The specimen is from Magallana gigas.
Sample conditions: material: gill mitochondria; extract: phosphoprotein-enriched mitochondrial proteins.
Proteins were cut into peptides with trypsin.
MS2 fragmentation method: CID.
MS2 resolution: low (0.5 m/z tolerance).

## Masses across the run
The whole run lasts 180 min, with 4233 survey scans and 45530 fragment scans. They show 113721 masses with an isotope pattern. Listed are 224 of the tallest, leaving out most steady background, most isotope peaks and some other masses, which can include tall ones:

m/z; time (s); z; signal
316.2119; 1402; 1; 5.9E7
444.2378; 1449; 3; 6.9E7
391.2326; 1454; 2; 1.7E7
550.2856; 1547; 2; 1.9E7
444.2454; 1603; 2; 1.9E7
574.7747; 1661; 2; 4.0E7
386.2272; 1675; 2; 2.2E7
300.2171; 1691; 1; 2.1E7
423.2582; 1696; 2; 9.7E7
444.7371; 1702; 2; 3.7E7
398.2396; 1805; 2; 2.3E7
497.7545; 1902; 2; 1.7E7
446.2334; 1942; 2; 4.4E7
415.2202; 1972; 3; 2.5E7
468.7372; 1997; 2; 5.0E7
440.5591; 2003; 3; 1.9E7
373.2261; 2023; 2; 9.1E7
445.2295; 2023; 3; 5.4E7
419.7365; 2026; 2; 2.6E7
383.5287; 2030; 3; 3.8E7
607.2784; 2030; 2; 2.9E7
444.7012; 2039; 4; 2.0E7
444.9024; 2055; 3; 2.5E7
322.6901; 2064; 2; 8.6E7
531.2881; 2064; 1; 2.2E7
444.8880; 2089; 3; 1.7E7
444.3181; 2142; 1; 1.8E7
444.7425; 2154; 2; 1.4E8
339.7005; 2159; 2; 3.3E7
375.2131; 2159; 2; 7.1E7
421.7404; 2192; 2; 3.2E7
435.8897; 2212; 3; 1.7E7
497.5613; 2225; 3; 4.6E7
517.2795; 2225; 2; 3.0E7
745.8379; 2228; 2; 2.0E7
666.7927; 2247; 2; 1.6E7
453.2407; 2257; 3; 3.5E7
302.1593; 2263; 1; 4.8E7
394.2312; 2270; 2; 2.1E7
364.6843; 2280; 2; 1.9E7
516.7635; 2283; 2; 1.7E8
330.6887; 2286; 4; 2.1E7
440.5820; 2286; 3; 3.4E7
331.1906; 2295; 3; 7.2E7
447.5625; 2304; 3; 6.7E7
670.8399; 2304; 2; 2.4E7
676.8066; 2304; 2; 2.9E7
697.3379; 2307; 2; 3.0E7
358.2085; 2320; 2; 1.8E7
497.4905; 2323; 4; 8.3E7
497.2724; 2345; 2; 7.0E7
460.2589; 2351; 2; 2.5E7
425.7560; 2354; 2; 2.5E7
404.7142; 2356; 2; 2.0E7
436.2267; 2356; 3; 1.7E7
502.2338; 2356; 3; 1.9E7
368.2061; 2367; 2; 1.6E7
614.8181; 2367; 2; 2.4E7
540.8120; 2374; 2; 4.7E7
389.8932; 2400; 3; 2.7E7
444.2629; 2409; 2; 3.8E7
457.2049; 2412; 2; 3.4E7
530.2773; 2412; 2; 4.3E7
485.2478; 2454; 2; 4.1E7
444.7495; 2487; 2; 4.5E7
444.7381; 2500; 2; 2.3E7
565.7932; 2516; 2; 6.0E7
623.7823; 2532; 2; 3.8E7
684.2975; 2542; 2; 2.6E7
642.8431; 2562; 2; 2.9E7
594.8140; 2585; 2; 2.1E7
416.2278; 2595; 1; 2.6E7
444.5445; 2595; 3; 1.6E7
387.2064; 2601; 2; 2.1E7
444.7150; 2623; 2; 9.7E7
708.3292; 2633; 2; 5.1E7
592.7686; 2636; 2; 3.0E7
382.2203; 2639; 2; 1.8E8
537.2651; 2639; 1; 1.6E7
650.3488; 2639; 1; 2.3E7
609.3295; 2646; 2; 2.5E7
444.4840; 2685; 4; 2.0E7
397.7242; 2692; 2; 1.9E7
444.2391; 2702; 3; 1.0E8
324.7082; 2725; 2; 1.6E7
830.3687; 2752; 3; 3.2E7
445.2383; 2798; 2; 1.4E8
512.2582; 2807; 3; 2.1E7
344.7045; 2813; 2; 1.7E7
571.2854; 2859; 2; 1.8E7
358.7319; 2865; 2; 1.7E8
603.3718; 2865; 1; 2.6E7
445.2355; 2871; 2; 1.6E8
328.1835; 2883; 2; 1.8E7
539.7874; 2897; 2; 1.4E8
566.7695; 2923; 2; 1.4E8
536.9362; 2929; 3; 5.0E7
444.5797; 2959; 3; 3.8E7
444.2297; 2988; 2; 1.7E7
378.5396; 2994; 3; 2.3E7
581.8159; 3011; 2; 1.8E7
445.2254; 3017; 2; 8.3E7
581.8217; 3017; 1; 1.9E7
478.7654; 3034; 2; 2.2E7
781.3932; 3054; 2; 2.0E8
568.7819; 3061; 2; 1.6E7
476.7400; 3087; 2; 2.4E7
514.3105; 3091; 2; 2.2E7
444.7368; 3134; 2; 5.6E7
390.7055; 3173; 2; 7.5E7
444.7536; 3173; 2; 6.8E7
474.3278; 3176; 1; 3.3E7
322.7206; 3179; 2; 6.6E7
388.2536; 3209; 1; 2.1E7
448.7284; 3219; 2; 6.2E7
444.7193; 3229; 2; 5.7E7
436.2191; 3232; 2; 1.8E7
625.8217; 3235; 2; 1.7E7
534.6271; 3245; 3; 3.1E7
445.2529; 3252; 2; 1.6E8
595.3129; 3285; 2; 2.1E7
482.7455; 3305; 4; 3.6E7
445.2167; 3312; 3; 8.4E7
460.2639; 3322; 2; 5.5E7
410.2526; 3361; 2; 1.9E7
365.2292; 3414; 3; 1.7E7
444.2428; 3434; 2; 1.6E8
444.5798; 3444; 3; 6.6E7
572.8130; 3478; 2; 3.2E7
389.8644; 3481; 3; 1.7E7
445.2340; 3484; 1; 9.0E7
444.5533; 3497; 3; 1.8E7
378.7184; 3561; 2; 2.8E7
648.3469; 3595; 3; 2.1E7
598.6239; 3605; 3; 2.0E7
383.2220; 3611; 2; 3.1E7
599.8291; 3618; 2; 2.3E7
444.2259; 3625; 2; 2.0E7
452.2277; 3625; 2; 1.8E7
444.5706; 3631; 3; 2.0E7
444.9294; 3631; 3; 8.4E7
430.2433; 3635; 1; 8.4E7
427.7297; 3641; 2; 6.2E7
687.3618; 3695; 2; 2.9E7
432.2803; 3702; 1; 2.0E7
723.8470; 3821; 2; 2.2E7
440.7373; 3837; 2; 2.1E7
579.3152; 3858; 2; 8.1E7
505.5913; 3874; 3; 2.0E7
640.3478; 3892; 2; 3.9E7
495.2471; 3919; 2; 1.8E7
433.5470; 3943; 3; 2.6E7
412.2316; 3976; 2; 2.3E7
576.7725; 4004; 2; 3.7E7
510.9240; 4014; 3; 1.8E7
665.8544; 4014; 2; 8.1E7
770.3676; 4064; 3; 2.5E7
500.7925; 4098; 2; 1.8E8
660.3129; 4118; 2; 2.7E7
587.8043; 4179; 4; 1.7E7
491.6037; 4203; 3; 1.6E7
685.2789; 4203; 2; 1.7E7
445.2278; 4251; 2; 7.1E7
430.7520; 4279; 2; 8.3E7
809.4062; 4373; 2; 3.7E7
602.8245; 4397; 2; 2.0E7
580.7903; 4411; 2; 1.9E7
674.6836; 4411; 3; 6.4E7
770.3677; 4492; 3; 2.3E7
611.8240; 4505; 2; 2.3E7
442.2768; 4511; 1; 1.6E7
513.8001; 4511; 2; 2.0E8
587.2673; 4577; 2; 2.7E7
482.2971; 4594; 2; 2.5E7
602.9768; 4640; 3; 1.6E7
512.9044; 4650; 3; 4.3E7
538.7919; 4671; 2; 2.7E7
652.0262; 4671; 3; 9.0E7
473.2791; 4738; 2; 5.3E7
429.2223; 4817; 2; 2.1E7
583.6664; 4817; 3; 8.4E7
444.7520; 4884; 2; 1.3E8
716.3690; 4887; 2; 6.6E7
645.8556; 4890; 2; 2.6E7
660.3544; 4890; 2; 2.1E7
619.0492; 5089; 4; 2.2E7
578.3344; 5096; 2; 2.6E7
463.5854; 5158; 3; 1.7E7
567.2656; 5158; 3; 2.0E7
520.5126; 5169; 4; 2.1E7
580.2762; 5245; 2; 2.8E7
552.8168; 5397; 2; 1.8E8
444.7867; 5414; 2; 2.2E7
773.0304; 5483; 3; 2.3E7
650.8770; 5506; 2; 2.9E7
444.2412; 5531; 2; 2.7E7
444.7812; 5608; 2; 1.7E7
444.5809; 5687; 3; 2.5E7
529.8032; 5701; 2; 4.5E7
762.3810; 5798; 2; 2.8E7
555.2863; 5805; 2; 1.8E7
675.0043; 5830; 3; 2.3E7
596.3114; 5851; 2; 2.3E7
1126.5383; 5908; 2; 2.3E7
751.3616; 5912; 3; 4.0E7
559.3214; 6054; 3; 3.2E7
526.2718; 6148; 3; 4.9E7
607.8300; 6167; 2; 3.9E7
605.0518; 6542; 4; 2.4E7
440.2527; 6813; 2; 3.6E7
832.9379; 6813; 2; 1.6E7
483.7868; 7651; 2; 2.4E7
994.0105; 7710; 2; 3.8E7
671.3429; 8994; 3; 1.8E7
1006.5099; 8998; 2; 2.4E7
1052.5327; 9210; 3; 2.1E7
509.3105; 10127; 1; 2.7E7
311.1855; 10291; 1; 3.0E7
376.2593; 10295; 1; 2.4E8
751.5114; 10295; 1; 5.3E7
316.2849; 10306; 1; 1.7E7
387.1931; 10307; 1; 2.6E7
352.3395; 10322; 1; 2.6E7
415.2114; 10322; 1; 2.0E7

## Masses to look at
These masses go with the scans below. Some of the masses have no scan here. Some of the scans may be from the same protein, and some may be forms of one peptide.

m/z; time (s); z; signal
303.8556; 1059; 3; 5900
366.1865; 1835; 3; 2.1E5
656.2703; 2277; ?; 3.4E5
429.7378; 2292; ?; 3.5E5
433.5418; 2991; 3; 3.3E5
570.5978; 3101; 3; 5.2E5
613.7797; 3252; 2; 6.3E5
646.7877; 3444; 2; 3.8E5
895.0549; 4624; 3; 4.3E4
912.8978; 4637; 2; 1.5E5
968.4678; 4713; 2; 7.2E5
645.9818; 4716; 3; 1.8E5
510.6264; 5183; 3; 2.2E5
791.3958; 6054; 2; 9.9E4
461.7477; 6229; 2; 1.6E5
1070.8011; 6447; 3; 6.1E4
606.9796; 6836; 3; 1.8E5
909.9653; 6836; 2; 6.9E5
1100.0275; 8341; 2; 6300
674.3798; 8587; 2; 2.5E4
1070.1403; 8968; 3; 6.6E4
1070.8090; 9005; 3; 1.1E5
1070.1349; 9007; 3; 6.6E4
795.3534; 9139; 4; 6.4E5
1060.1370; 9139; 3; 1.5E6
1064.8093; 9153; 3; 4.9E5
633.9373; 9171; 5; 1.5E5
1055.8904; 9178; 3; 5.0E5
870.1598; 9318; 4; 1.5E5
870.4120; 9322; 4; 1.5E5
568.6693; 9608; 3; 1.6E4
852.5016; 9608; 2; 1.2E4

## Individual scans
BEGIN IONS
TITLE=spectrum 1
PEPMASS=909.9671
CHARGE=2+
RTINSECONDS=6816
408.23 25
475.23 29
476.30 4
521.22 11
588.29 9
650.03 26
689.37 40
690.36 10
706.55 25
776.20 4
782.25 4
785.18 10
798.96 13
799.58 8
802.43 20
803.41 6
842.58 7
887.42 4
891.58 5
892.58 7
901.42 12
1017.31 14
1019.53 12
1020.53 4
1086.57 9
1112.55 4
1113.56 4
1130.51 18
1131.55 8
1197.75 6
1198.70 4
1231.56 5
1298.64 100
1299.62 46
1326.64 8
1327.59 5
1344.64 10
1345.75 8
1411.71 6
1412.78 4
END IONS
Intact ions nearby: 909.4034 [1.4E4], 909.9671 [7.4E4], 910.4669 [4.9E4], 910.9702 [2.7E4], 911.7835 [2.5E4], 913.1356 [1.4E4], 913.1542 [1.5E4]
Potential peptides: {"SYELPDGRVITIGNER": "good"}
Source protein: a variant or close relative of Actin (O17320, Magallana gigas)
Fragment assignments: y4 or b4-H2O at 475.23 | y5 at 588.29 | y6 at 689.37 | y6 13C at 690.36 | y14 2+ at 785.18 | y7 at 802.43 | y7 13C at 803.41 | y8 at 901.42 | b9 at 1017.31 | b10-H2O at 1112.55 | b10 at 1130.51 | b10 13C at 1131.55 | b11 at 1231.56 | y12 at 1326.64 | b12 at 1344.64 | b12 13C at 1345.75

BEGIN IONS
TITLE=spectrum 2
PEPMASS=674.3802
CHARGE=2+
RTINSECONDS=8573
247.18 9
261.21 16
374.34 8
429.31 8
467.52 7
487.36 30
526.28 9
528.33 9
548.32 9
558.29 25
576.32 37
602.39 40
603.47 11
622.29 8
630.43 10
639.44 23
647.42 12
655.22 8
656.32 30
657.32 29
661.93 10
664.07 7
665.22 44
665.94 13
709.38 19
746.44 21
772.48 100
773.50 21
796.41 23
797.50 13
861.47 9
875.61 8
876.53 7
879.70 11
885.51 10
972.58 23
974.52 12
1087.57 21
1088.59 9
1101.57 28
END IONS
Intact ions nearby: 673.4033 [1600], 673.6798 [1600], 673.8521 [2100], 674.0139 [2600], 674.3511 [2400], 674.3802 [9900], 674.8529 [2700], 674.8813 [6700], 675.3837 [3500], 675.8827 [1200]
Potential peptides: {"VFESLVADLINK": "firm"}
Source protein: Vacuolar protein sorting-associated protein 13A (A0A8W8NSQ7, Magallana gigas)
Fragment assignments: b2 at 247.18 | y2 at 261.21 | y3 at 374.34 | y4 at 487.36 | a5 at 548.32 | b5-H2O at 558.29 | b5 at 576.32 | y5 at 602.39 | y5 13C at 603.47 | a6 at 647.42 | p-H2O 2+ at 665.22 | b7 at 746.44 | y7 at 772.48 | y7 13C at 773.50 | b8 at 861.47 | y8 at 885.51 | y9 at 972.58 | b9 at 974.52 | b10 at 1087.57 | b10 13C at 1088.59 | y10 at 1101.57

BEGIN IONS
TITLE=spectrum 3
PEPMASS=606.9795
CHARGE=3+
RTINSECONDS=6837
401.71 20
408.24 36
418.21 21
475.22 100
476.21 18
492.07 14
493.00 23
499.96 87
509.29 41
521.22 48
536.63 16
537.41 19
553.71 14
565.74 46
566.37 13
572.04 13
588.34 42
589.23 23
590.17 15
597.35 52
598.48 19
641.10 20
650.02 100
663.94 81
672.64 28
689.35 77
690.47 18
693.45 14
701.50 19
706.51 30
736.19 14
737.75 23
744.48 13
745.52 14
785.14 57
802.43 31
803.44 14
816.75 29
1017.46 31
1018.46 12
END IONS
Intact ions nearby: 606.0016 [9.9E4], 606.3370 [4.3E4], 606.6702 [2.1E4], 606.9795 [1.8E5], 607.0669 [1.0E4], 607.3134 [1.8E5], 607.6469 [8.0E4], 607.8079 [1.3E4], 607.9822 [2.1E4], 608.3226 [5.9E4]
The same neutral mass as scan 1, in a different charge state and at about the same time. The peaks in common include that scan's b9, y5, y6, y7 and y14 2+.
Potential peptides: {"SYELPDGRVITIGNER": "good"}
Source protein: a variant or close relative of Actin (O17320, Magallana gigas)
Fragment assignments: y7 2+ at 401.71 | y3 at 418.21 | y4 at 475.22 | y4 13C at 476.21 | b9 2+ at 509.29 | b10 2+ at 565.74 | y5 at 588.34 | y12 2+ at 663.94 | y6 at 689.35 | y6 13C at 690.47 | b13 2+ at 701.50 | y14 2+ at 785.14 | y7 at 802.43 | y7 13C at 803.44 | b9 at 1017.46 | b9 13C at 1018.46

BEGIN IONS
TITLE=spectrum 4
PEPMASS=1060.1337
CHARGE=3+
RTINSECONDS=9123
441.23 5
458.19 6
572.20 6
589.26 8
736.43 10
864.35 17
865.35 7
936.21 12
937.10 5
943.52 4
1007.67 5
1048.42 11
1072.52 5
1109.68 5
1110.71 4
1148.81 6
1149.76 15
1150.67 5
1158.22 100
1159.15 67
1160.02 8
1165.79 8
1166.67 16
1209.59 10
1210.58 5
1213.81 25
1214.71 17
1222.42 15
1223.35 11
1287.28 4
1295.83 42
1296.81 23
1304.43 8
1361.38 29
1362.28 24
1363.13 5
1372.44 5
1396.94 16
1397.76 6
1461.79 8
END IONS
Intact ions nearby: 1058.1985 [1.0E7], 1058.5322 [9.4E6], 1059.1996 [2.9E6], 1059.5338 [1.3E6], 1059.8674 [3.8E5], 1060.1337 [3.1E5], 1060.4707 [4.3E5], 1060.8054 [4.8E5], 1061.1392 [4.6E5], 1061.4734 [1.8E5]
Potential peptides: {"C(cam)PEAMFQPSFLGMESSGIHETSYNSIMK": "good"}
Source protein: Actin (O17320, Magallana gigas)
Fragment assignments: b4 at 458.19 | b5 at 589.26 | b6 at 736.43 | b7 at 864.35 | b7 13C at 865.35 | y17 2+ at 936.21 | y8 at 943.52 | b9 at 1048.42 | y9 at 1072.52 | y21 2+ at 1158.22 | y10 at 1209.59 | y10 13C at 1210.58 | y22 2+ at 1222.42 | y23 2+ at 1295.83 | y24 2+ at 1361.38 | y25 2+ at 1396.94

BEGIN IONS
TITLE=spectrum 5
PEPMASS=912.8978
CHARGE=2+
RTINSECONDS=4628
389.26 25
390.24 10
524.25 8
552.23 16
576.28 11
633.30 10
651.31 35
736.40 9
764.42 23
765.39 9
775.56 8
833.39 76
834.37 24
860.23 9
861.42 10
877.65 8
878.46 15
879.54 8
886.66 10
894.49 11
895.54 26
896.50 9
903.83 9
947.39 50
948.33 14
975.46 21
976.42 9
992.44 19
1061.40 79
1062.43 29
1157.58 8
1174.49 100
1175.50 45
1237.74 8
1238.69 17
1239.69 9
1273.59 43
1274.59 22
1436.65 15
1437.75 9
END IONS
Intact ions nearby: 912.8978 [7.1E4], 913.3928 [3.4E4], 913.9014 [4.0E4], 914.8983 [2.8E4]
Potential peptides: {"C(cam)DLYVINNPC(cam)GENEK": "firm"}
Source protein: Fibrillin-1 (A0A8W8NHU5, Magallana gigas)
Fragment assignments: b3 at 389.26 | y3 at 390.24 | a4 at 524.25 | b4 at 552.23 | y5 at 576.28 | b5-H2O at 633.30 | b5 at 651.31 | y6 or a6 at 736.40 | b6 at 764.42 | b6 13C at 765.39 | y13 2+ at 775.56 | y7 at 833.39 | y7 13C at 834.37 | b7-NH3 at 861.42 | b7 at 878.46 | b7 13C at 879.54 | p-H2O 2+ at 903.83 | y8 at 947.39 | y8 13C at 948.33 | b8-NH3 at 975.46 | b8-NH3 13C at 976.42 | b8 at 992.44 | y9 at 1061.40 | y9 13C at 1062.43 | y10-NH3 at 1157.58 | y10 at 1174.49 | y10 13C at 1175.50 | y11 at 1273.59 | y11 13C at 1274.59 | y12 at 1436.65 | y12 13C at 1437.75

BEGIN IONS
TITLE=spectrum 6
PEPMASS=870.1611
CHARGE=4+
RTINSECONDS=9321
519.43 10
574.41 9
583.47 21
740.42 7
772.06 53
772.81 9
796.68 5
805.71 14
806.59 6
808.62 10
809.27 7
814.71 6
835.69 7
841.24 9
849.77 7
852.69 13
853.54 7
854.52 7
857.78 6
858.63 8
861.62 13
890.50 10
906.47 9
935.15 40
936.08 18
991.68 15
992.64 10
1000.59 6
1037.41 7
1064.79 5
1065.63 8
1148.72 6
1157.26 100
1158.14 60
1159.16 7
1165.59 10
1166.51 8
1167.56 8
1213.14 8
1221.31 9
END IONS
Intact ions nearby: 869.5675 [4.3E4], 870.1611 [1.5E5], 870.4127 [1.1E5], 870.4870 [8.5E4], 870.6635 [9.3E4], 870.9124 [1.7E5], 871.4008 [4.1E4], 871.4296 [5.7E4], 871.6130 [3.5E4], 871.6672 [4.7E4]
Potential peptides: {"FRC(cam)PESLFQPSFLGMESAGIHETTYNSIMK": "good"}
Source protein: a variant or close relative of Actin (O17320, Magallana gigas)
Fragment assignments: b8 2+ at 519.43 | y5-H2O or b9-H2O 2+ at 574.41 | b9 2+ at 583.47 | y21 3+ at 772.06 | b13 2+ at 805.71 | y15 2+ or b22 3+ at 841.24 | b7 at 890.50 | y16 2+ at 906.47 | y17 2+ at 935.15 | y18 2+ at 991.68 | b8 at 1037.41 | y21 2+ at 1157.26 | b9 at 1165.59 | b9 13C at 1166.51 | y22 2+ at 1221.31

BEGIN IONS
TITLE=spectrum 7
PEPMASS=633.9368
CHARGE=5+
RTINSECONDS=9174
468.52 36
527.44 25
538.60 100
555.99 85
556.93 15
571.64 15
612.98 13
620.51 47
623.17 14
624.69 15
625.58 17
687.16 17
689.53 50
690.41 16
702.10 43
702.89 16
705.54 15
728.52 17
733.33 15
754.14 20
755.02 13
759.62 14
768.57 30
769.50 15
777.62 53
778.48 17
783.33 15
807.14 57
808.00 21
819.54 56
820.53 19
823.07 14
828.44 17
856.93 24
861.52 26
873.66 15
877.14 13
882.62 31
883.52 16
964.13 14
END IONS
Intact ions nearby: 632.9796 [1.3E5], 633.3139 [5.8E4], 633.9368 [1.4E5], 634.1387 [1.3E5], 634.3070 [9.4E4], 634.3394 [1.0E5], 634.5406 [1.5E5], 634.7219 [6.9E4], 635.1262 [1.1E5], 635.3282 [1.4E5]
Potential peptides: {"TTGIVLDSGDGVTHTVPIYEGYALPHAILR": "fair", "TTGIVLDSGDGVTHTVPIYEGYALPHAIIR": "speculative"}
Source protein: a variant or close relative of Actin (O17320, Magallana gigas)
Fragment assignments (first sequence): y9 2+ at 527.44 | y10 2+ at 555.99 | y11 2+ at 620.51 | y12 2+ at 702.10 | b16-H2O 2+ at 768.57 | b16 2+ at 777.62 | y14 2+ at 807.14 | y7 at 819.54 | y7 13C at 820.53 | y15 2+ at 856.93 | b18-H2O 2+ or y8-NH3 at 873.66 | b18 2+ at 882.62 | b19 2+ at 964.13

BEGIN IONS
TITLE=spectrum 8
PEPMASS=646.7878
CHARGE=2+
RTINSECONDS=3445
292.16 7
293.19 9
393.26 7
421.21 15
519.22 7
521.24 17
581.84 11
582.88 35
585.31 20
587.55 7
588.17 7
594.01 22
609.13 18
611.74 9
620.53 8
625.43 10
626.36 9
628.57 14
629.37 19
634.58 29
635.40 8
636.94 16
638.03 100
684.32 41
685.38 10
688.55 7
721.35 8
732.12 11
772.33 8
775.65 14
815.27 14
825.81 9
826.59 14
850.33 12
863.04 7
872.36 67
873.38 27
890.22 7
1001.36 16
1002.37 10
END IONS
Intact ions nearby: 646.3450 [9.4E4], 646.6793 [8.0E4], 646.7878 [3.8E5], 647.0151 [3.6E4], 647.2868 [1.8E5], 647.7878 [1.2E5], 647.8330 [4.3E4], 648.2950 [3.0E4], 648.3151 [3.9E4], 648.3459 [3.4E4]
Potential peptides: {"AGYEGMYC(pam)TVK": "fair"}
Source protein: Uncharacterized protein (A0A8W8N9C6, Magallana gigas), if the peptide is right
Fragment assignments: b3 at 292.16 | a4 at 393.26 | b4 at 421.21 | y4 at 521.24 | y9 2+ at 582.88 | b6 at 609.13 | p-H2O 2+ at 638.03 | y5 at 684.32 | y5 13C at 685.38 | b7 at 772.33 | y6 at 815.27 | y7 at 872.36 | y7 13C at 873.38 | y8 at 1001.36 | y8 13C at 1002.37

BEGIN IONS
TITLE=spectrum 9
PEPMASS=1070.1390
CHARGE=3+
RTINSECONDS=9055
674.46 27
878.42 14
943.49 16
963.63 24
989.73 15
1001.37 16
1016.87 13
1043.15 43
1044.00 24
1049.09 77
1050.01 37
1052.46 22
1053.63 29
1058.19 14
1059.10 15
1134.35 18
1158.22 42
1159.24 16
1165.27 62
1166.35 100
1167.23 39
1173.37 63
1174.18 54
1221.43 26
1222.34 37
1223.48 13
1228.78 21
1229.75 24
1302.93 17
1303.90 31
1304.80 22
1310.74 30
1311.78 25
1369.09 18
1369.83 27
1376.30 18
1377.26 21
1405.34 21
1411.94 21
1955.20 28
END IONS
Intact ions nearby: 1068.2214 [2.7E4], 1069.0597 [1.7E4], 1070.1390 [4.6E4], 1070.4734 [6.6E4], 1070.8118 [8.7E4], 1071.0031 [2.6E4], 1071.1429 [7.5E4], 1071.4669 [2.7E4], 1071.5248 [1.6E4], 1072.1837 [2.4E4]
Potential peptides: {"C(cam)PE(me)AMFQPSFLGM(ox)ESSGIHETSYNSIMK": "speculative", "C(cam)PEAM(ox)FQPSFLGMESSGIHETTYNSIMK": "speculative"}
Source protein: Actin (O17320, Magallana gigas), if the peptide is right
Fragment assignments (first sequence): b7 at 878.42 | y8 at 943.49 | y27 3+ at 1016.87 | y21 2+ at 1166.35 | y23 2+ at 1303.90 | y24 2+ at 1369.09

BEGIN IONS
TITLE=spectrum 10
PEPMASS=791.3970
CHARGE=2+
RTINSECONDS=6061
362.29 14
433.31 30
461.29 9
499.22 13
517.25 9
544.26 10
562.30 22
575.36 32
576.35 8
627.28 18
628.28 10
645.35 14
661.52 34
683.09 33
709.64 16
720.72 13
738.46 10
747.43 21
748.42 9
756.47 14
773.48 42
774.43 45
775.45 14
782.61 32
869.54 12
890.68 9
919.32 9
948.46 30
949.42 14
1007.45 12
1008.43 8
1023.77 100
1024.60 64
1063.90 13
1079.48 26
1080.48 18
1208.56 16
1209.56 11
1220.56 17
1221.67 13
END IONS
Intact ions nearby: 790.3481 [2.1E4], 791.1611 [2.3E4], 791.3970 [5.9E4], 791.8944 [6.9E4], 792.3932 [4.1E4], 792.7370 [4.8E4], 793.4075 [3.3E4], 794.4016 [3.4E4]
Potential peptides: {"FLLEMC(cam)NVNVNTK": "good"}
Source protein: glutaminase (A0A8W8NHI5, Magallana gigas)
Fragment assignments: y3 at 362.29 | y4 at 461.29 | y5 at 575.36 | y5 13C at 576.35 | y11 2+ at 661.52 | p-H2O 2+ at 782.61 | y8 at 948.46 | y8 13C at 949.42 | b8 at 1007.45 | b8 13C at 1008.43 | y9 at 1079.48 | y9 13C at 1080.48 | y10 at 1208.56 | y10 13C at 1209.56 | b10 at 1220.56 | b10 13C at 1221.67

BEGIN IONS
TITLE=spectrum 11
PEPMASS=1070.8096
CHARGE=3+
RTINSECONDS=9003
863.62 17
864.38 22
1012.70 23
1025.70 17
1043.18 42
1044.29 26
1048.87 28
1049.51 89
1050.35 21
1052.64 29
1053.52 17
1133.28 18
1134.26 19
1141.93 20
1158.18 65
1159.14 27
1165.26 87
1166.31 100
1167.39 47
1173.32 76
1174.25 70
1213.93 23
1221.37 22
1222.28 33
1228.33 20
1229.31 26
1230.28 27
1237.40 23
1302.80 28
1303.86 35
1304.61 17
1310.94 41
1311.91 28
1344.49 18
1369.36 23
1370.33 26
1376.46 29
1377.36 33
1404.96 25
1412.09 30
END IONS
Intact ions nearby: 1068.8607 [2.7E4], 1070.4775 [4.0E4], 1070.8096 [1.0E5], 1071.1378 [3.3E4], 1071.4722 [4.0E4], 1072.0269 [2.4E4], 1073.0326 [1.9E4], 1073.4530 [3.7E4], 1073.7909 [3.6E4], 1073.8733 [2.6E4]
Potential peptides: {"C(cam)PEAMFQPSFLGM(ox)ESSGIHETTYNSIMK at M+2": "speculative", "C(cam)PEAMFQPSFLGMESSGIHETTYNSIM(ox)K at M+2": "speculative", "C(cam)PEAMFQPSFLGMESSGLHETTYNSIM(ox)K at M+2": "speculative"}
Source protein: a variant or close relative of Actin (O17320, Magallana gigas), if the peptide is right
Fragment assignments (first sequence): b7 at 864.38 | y21 2+ at 1173.32 | y22 2+ at 1237.40 | y23 2+ at 1310.94 | y24 2+ at 1376.46 | y25 2+ at 1412.09

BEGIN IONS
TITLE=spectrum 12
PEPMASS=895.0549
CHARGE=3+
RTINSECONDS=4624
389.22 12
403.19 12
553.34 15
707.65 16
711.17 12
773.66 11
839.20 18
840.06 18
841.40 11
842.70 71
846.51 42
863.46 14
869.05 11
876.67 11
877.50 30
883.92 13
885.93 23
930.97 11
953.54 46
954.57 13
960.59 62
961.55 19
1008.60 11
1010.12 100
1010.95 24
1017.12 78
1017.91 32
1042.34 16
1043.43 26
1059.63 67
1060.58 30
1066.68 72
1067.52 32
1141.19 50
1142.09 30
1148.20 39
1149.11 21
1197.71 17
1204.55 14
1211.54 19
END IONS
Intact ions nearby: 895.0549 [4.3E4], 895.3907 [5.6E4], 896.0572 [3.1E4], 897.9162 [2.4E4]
Potential peptides: unknown

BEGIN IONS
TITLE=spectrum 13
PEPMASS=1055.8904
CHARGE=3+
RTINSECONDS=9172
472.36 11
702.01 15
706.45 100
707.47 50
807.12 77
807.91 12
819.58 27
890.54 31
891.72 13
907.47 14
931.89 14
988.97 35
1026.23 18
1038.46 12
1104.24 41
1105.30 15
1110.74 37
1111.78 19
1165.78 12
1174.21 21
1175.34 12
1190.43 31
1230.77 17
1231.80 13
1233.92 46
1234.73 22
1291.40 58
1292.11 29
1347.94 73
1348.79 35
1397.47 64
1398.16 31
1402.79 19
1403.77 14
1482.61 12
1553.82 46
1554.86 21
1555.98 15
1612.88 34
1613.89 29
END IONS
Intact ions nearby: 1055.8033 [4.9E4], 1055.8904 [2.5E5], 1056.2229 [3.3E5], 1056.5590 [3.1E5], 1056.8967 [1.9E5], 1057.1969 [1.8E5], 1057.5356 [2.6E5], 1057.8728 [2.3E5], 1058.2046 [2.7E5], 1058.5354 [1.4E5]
Potential peptides: {"TTGIVLDSGDGVTHTVPIYEGYALPHAILR": "fair", "TTGIVLDSGDGVTHTVPIYEGYALPHAIIR": "speculative"}
Source protein: a variant or close relative of Actin (O17320, Magallana gigas)
Fragment assignments (first sequence): y4 at 472.36 | y12 2+ at 702.01 | y6 at 706.45 | y6 13C at 707.47 | y14 2+ at 807.12 | y7 at 819.58 | y8 at 890.54 | y8 13C at 891.72 | y16 2+ at 907.47 | y26 3+ at 931.89 | y28 3+ at 988.97 | y18 2+ at 1026.23 | y20 2+ at 1104.24 | y10 at 1110.74 | y10 13C at 1111.78 | b23 2+ at 1174.21 | y22 2+ at 1190.43 | b24 2+ at 1230.77 | y23 2+ at 1233.92 | y24 2+ at 1291.40 | y25 2+ or b26 2+ at 1347.94 | y26 2+ at 1397.47 | y12 at 1402.79 | y12 13C at 1403.77 | y28 2+ at 1482.61 | b16 at 1553.82 | b16 13C at 1554.86 | y14 at 1612.88 | y14 13C at 1613.89

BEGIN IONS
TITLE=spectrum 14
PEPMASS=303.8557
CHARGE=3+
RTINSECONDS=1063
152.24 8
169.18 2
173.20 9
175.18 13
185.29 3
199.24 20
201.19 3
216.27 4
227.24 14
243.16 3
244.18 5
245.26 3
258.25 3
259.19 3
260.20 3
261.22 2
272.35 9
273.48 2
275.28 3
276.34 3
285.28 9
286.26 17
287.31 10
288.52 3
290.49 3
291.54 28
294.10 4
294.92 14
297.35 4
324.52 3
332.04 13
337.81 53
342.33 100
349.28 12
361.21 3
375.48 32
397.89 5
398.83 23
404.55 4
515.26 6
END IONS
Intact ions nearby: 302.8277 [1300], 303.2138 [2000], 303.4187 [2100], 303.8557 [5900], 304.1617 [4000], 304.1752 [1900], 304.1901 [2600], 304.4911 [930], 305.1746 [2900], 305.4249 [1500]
Potential peptides: {"IIAPPDRK": "tentative"}
Source protein: a variant or close relative of Actin (O17320, Magallana gigas), if the peptide is right
Fragment assignments: a2 at 199.24 | b2 at 227.24 | y4 2+ at 258.25 | y2-H2O at 285.28 | y2-NH3 at 286.26 | y6 2+ at 342.33 | y7 2+ at 398.83 | y4 at 515.26

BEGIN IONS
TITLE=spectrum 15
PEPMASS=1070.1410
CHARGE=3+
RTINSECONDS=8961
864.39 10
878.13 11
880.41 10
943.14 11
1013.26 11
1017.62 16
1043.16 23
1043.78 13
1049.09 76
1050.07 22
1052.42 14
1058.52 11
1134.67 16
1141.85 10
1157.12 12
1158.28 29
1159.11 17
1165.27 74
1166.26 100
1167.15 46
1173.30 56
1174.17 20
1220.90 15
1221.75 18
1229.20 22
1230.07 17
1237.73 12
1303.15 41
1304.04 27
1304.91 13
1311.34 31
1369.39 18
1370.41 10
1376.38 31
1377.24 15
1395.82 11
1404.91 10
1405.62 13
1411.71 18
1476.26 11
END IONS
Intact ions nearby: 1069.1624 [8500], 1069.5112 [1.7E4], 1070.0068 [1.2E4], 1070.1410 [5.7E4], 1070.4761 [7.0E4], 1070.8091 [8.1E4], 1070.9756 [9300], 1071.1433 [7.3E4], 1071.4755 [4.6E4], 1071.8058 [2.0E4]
Potential peptides: {"C(cam)PEAM(ox)FQPSFLGMESSGIHETTYNSIMK": "tentative"}
Source protein: a variant or close relative of Actin (O17320, Magallana gigas), if the peptide is right
Fragment assignments: b7 at 880.41 | y17 2+ at 943.14 | y21 2+ at 1165.27 | y22 2+ at 1229.20 | y24 2+ at 1376.38 | y25 2+ at 1411.71 | y26 2+ at 1476.26

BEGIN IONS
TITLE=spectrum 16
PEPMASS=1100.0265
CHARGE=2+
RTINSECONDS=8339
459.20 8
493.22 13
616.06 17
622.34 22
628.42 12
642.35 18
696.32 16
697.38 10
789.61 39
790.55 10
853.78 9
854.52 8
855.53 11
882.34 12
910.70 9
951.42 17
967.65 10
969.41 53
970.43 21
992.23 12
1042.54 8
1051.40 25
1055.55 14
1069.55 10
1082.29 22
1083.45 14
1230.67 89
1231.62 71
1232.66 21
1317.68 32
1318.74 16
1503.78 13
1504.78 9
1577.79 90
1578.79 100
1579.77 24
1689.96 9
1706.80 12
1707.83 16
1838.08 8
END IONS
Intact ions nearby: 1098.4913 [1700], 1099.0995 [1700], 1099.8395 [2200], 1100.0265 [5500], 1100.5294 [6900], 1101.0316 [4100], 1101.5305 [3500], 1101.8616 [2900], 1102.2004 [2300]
Potential peptides: no peptide assigned

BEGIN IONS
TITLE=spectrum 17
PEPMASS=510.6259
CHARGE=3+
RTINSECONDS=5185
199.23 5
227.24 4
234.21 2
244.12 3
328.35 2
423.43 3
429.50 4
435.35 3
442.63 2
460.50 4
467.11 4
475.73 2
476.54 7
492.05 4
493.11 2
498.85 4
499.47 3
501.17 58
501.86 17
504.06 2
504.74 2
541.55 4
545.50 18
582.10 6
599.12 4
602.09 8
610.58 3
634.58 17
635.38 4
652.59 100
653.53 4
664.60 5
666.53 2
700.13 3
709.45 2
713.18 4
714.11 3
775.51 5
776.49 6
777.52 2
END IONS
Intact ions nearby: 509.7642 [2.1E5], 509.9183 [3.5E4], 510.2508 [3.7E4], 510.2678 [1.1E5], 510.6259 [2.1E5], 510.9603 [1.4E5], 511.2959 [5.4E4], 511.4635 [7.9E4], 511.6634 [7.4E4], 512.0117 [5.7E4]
Potential peptides: {"LITIGTDVTDGLRR": "good"}
Source protein: procollagen-lysine 5-dioxygenase (CGI_10025850, K1Q4W6, Magallana gigas)
Fragment assignments: b2 at 227.24 | y4 at 501.17 | y10 2+ at 545.50 | y12 2+ at 652.59

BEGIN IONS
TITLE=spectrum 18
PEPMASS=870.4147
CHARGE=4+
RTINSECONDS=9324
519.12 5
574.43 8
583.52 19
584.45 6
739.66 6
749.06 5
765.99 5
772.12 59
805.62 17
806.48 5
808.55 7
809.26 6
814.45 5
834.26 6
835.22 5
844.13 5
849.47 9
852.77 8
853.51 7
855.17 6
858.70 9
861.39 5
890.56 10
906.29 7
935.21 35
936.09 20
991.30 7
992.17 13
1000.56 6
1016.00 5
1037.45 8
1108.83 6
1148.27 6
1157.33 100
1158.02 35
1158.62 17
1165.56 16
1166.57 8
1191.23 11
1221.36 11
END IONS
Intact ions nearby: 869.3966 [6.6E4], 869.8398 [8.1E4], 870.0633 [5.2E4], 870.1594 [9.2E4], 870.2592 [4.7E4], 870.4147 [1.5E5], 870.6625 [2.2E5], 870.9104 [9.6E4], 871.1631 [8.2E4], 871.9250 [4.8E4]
Potential peptides: {"FRC(cam)PESLFQPSFLGMESAGIHETTYNSIMK at M+1": "good"}
Source protein: a variant or close relative of Actin (O17320, Magallana gigas)
Fragment assignments: b9 2+ at 583.52 | b12 2+ at 749.06 | y21 3+ at 772.12 | b13 2+ at 805.62 | b7 or b15-H2O 2+ at 890.56 | y17 2+ at 935.21 | b8 at 1037.45 | y20 2+ at 1108.83 | y21 2+ at 1157.33 | b9 at 1165.56 | b9 13C at 1166.57 | y22 2+ at 1221.36

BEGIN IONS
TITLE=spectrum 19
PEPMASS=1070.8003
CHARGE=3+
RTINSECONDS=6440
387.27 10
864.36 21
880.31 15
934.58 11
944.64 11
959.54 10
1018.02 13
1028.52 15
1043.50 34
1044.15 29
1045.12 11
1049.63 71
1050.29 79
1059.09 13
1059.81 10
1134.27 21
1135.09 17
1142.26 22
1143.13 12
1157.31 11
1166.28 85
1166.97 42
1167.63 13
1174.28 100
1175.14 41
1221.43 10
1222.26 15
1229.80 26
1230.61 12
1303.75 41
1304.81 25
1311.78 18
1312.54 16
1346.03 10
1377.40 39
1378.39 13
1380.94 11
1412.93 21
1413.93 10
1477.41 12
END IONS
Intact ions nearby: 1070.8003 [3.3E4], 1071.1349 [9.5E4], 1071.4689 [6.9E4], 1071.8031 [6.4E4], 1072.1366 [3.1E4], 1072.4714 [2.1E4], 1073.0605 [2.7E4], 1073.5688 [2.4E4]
Potential peptides: {"C(cam)PEAM(ox)FQPSFLGMESSGIHETSYNSIM(ox)K": "tentative", "C(cam)PEAM(ox)FQPSFLGM(ox)ESSGIHETSYNSIMK": "speculative", "C(cam)PEAMFQPSFLGM(ox)ESSGIHETSYNSIM(ox)K": "speculative"}
Source protein: Actin (O17320, Magallana gigas)
Fragment assignments (first sequence): b3 at 387.27 | b7 at 880.31 | y8 at 959.54 | y21 2+ at 1166.28 | y23 2+ at 1303.75 | y24 2+ at 1377.40 | y25 2+ at 1412.93 | y26 2+ at 1477.41

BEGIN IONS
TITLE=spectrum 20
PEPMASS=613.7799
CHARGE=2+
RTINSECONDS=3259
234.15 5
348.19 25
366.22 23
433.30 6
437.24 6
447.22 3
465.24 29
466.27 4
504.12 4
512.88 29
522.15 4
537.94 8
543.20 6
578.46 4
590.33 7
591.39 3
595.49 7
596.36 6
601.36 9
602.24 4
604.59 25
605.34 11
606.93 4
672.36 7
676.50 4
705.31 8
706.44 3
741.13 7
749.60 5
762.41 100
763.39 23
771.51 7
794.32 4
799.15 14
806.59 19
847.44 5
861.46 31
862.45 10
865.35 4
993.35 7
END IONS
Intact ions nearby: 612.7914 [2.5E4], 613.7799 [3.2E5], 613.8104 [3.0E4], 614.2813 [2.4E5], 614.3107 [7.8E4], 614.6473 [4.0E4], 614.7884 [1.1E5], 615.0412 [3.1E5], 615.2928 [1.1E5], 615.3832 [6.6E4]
Potential peptides: {"DSYVGE(me)EAQSK": "tentative", "DSYVGEE(me)AQSK": "tentative"}
Source protein: a variant or close relative of Actin (O17320, Magallana gigas)
Fragment assignments (first sequence): y2 at 234.15 | b3-H2O at 348.19 | b3 at 366.22 | y4 at 433.30 | a4 at 437.24 | b4-H2O at 447.22 | b4 at 465.24 | b4 13C at 466.27 | y9 2+ at 512.88 | b5 at 522.15 | p-H2O 2+ at 604.59 | y6 at 705.31 | y6 13C at 706.44 | y7 at 762.41 | y7 13C at 763.39 | b7 at 794.32 | b8-H2O at 847.44 | y8 at 861.46 | y8 13C at 862.45 | b8 at 865.35 | b9 at 993.35

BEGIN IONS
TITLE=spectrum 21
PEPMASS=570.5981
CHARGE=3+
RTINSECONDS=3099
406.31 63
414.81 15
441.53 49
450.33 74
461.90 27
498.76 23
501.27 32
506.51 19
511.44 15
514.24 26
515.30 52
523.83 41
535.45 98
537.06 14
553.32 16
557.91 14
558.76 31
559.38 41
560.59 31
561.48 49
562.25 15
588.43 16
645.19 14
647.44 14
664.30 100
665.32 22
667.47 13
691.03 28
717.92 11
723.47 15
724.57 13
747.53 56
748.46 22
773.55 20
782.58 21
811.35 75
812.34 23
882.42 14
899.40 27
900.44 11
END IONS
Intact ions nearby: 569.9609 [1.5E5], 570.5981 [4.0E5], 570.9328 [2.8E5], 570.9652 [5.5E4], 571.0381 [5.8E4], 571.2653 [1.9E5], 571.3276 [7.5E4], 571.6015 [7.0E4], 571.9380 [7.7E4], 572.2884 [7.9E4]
Potential peptides: {"KLNGEN(deam)GNAFEMQEK": "tentative", "KLN(deam)GENGNAFEMQEK": "tentative"}
Source protein: Uncharacterized protein (A0A8W8N9C6, Magallana gigas)
Fragment assignments (first sequence): b8 2+ at 414.81 | y7 2+ or b9-H2O 2+ at 441.53 | b9 2+ at 450.33 | y8 2+ at 498.76 | b10 2+ at 523.83 | y4 at 535.45 | b11 2+ at 588.43 | y5 at 664.30 | y5 13C at 665.32 | b13 2+ at 717.92 | b14-H2O 2+ at 773.55 | b14 2+ or y14-H2O 2+ at 782.58 | y6 at 811.35 | y6 13C at 812.34 | y7 at 882.42 | b9 at 899.40 | b9 13C at 900.44

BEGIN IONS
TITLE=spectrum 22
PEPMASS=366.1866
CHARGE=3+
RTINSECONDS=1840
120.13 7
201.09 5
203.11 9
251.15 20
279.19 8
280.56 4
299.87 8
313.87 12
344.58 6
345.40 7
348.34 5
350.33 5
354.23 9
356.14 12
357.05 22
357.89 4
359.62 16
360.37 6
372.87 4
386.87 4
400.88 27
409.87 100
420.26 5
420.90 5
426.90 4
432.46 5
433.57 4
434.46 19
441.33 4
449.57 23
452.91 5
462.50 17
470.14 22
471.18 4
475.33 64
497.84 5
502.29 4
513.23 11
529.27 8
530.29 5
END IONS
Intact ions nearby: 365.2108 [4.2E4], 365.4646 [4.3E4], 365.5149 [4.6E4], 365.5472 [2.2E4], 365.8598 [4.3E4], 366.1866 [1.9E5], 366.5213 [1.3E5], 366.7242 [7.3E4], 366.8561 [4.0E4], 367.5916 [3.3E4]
Potential peptides: unidentified

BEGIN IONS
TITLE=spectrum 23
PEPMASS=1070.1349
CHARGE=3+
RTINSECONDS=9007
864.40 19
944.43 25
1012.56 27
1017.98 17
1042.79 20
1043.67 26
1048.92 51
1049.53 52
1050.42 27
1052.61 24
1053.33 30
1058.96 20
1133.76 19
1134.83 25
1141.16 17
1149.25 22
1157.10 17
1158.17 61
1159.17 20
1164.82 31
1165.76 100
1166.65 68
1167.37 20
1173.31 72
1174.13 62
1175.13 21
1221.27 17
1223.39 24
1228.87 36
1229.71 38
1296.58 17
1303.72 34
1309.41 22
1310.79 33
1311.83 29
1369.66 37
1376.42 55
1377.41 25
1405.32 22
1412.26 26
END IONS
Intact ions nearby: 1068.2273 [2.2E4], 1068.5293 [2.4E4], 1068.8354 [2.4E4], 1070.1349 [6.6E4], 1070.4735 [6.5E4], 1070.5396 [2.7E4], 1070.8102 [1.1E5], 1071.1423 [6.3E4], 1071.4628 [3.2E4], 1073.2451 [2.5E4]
Potential peptides: unknown

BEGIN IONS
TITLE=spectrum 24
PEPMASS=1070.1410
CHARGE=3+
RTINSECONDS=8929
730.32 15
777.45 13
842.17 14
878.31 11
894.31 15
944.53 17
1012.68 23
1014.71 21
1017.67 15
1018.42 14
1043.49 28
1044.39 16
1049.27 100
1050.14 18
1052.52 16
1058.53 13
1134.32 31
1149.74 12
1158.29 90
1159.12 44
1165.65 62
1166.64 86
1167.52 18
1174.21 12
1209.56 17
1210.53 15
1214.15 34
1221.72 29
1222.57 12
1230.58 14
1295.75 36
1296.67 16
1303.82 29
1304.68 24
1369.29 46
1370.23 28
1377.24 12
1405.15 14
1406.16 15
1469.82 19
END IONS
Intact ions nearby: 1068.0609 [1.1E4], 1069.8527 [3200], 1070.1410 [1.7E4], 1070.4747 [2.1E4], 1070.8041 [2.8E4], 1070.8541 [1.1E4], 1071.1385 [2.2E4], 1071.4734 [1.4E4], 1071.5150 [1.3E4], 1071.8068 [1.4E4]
Potential peptides: {"C(pam)PEAM(ox)FQPSFLGMESSGIHETSYNSIMK": "speculative", "C(pam)PEAMFQPSFLGM(ox)ESSGIHETSYNSIMK": "speculative"}
Source protein: Actin (O17320, Magallana gigas), if the peptide is right
Fragment assignments (first sequence): y14 2+ at 777.45 | y15 2+ or y7 at 842.17 | b7 at 894.31 | y21 2+ at 1158.29 | y10 at 1209.56 | y10 13C at 1210.53 | y23 2+ at 1295.75 | y24 2+ at 1369.29

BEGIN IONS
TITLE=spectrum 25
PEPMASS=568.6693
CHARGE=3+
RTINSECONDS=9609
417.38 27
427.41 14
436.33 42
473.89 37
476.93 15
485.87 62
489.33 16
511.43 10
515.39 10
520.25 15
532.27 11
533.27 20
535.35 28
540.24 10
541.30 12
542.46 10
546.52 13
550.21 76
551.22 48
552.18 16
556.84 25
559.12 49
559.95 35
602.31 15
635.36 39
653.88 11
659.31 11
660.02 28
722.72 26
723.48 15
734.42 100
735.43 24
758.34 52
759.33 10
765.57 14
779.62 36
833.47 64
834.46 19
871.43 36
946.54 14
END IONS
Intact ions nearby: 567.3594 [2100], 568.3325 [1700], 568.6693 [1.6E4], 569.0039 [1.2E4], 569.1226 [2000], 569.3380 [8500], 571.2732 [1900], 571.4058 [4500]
Potential peptides: {"SSSNIIGVLVVDFILK": "firm"}
Source protein: Uncharacterized protein (A0A8W8N9C6, Magallana gigas)
Fragment assignments: y7 2+ at 417.38 | b9-H2O 2+ at 427.41 | b9 2+ at 436.33 | y8 2+ at 473.89 | b10-H2O 2+ at 476.93 | b10 2+ at 485.87 | b5 at 489.33 | y4 at 520.25 | b11 2+ at 535.35 | b6 at 602.31 | y5 at 635.36 | b7 at 659.31 | y6 at 734.42 | y6 13C at 735.43 | b8 at 758.34 | b8 13C at 759.33 | y14 2+ at 765.57 | b15 2+ at 779.62 | y7 at 833.47 | y7 13C at 834.46 | b9 at 871.43 | y8 at 946.54

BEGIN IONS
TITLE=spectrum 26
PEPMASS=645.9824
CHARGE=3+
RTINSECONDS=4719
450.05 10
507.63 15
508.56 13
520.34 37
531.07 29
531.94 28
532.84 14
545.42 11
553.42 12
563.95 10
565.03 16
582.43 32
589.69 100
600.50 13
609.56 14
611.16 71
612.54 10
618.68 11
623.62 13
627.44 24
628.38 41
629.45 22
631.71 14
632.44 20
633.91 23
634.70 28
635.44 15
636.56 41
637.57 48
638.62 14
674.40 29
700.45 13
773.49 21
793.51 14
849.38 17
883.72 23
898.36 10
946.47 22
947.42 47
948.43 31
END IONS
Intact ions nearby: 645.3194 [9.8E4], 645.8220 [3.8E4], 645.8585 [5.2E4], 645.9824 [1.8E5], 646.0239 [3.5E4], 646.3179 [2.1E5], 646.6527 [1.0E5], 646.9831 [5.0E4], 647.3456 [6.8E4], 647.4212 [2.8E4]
Potential peptides: {"NQGSEYQLNEVEPLSTK": "good"}
Source protein: Uncharacterized protein (A0A8W8N9C6, Magallana gigas)
Fragment assignments: y5 at 545.42 | b10 2+ at 582.43 | b11 2+ at 631.71 | y6 at 674.40 | y7 at 773.49

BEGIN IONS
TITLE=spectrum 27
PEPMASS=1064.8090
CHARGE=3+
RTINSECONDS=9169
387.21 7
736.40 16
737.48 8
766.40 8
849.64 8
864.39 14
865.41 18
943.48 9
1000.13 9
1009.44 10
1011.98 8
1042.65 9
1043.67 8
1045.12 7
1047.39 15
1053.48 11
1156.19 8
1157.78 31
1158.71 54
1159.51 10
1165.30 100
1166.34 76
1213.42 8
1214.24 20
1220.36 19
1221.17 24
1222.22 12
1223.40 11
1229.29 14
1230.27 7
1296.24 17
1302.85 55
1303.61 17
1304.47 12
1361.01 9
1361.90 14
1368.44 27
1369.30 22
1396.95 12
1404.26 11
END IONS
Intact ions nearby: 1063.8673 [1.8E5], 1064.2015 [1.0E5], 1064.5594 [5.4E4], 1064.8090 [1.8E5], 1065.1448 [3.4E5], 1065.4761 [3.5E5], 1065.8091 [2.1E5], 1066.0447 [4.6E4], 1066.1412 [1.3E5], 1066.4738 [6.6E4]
Potential peptides: {"C(cam)PEAMFQPSFLGMESSGIHETTYNSIMK": "tentative", "C(cam)PEAMFQPSFLGMESSGLHETTFNSIM(ox)K": "speculative", "C(cam)PEAMFQPSFLGM(ox)ESAGIHETTYNSIMK": "speculative", "C(cam)PEAMFQPSFLGMESSGIHE(me)TSYNSIMK": "speculative"}
Source protein: a variant or close relative of Actin (O17320, Magallana gigas), if the peptide is right
Fragment assignments (first sequence): b3 at 387.21 | b6 at 736.40 | b7 at 864.39 | b19-H2O 2+ at 1045.12 | y21-H2O 2+ at 1156.19 | y21 2+ at 1165.30 | y22 2+ at 1229.29 | y23 2+ at 1302.85 | y24 2+ at 1368.44

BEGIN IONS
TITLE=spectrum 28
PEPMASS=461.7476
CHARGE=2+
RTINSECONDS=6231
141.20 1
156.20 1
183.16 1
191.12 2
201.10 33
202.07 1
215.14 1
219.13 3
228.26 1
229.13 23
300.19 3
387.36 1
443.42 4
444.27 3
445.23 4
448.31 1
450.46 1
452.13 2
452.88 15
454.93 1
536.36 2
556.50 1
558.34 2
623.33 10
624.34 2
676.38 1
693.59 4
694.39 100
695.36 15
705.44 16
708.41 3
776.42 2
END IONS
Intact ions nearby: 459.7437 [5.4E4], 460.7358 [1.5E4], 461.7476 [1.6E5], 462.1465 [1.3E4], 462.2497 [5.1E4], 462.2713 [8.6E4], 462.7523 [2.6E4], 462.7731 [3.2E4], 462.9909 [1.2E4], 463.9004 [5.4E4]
Potential peptides: {"DIASFLEK": "firm"}
Source protein: procollagen-lysine 5-dioxygenase (CGI_10025850, K1Q4W6, Magallana gigas)
Fragment assignments: a2 at 201.10 | b2 at 229.13 | b3 at 300.19 | p-H2O 2+ at 452.88 | y5 at 623.33 | y5 13C at 624.34 | y6 at 694.39 | y6 13C at 695.36 | b7 at 776.42

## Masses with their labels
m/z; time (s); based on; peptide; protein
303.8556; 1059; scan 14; IIAPPDRK (uncertain); a variant or close relative of Actin (O17320), if the peptide is right
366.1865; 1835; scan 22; unknown; -
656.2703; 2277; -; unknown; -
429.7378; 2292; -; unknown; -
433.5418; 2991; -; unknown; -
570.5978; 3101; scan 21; KLNGEN(deam)GNAFEMQEK (site uncertain); Uncharacterized protein (A0A8W8N9C6)
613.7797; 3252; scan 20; DSYVGE(me)EAQSK (site uncertain); a variant or close relative of Actin (O17320)
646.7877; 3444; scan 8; AGYEGMYC(pam)TVK (uncertain); Uncharacterized protein (A0A8W8N9C6), if the peptide is right
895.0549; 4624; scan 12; unknown; -
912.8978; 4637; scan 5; C(cam)DLYVINNPC(cam)GENEK; Fibrillin-1 (A0A8W8NHU5)
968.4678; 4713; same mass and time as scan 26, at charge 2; NQGSEYQLNEVEPLSTK; Uncharacterized protein (A0A8W8N9C6)
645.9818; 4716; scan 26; NQGSEYQLNEVEPLSTK; Uncharacterized protein (A0A8W8N9C6)
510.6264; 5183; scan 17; LITIGTDVTDGLRR; procollagen-lysine 5-dioxygenase (K1Q4W6)
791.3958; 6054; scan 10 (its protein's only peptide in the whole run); FLLEMC(cam)NVNVNTK; glutaminase (A0A8W8NHI5) (rests on one peptide)
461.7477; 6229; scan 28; DIASFLEK; procollagen-lysine 5-dioxygenase (K1Q4W6)
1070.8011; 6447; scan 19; C(cam)PEAM(ox)FQPSFLGMESSGIHETSYNSIM(ox)K (site uncertain); Actin (O17320)
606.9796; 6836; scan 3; SYELPDGRVITIGNER; a variant or close relative of Actin (O17320)
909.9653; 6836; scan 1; SYELPDGRVITIGNER; a variant or close relative of Actin (O17320)
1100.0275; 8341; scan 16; unknown; -
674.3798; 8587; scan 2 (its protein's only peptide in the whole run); VFESLVADLINK; Vacuolar protein sorting-associated protein 13A (A0A8W8NSQ7) (rests on one peptide)
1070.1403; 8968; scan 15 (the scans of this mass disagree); C(cam)PEAM(ox)FQPSFLGMESSGIHETTYNSIMK (uncertain); a variant or close relative of Actin (O17320), if the peptide is right
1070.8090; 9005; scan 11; C(cam)PEAMFQPSFLGM(ox)ESSGIHETTYNSIMK at M+2 (only a guess); a variant or close relative of Actin (O17320), if the peptide is right
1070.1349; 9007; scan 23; unknown; -
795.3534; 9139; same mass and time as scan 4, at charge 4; C(cam)PEAMFQPSFLGMESSGIHETSYNSIMK; Actin (O17320)
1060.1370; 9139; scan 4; C(cam)PEAMFQPSFLGMESSGIHETSYNSIMK; Actin (O17320)
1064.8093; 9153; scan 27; C(cam)PEAMFQPSFLGMESSGIHETTYNSIMK (uncertain); a variant or close relative of Actin (O17320), if the peptide is right
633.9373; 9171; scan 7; TTGIVLDSGDGVTHTVPIYEGYALPHAILR (I or L uncertain); a variant or close relative of Actin (O17320)
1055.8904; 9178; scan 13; TTGIVLDSGDGVTHTVPIYEGYALPHAILR (I or L uncertain); a variant or close relative of Actin (O17320)
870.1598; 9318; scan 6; FRC(cam)PESLFQPSFLGMESAGIHETTYNSIMK; a variant or close relative of Actin (O17320)
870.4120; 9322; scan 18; FRC(cam)PESLFQPSFLGMESAGIHETTYNSIMK at M+1; a variant or close relative of Actin (O17320)
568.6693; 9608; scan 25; SSSNIIGVLVVDFILK; Uncharacterized protein (A0A8W8N9C6)
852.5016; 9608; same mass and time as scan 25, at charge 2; SSSNIIGVLVVDFILK; Uncharacterized protein (A0A8W8N9C6)

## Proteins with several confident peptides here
- Scans 1, 3, 4, 6, 7, 13, 18, 19 and 20: 5 peptides of Actin (O17320, Magallana gigas) or of its close relatives. Scans 9, 11, 14, 15, 24 and 27 may belong here too.
- Scans 17 and 28: 2 peptides of procollagen-lysine 5-dioxygenase (CGI_10025850, K1Q4W6, Magallana gigas). These scans cover residues 33-46 and 337-344 of its 730 residues.
- Scans 21, 25 and 26: 3 peptides of Uncharacterized protein (A0A8W8N9C6, Magallana gigas). These scans cover residues 395-410 and 794-825 of its 974 residues. Scan 8 may belong here too.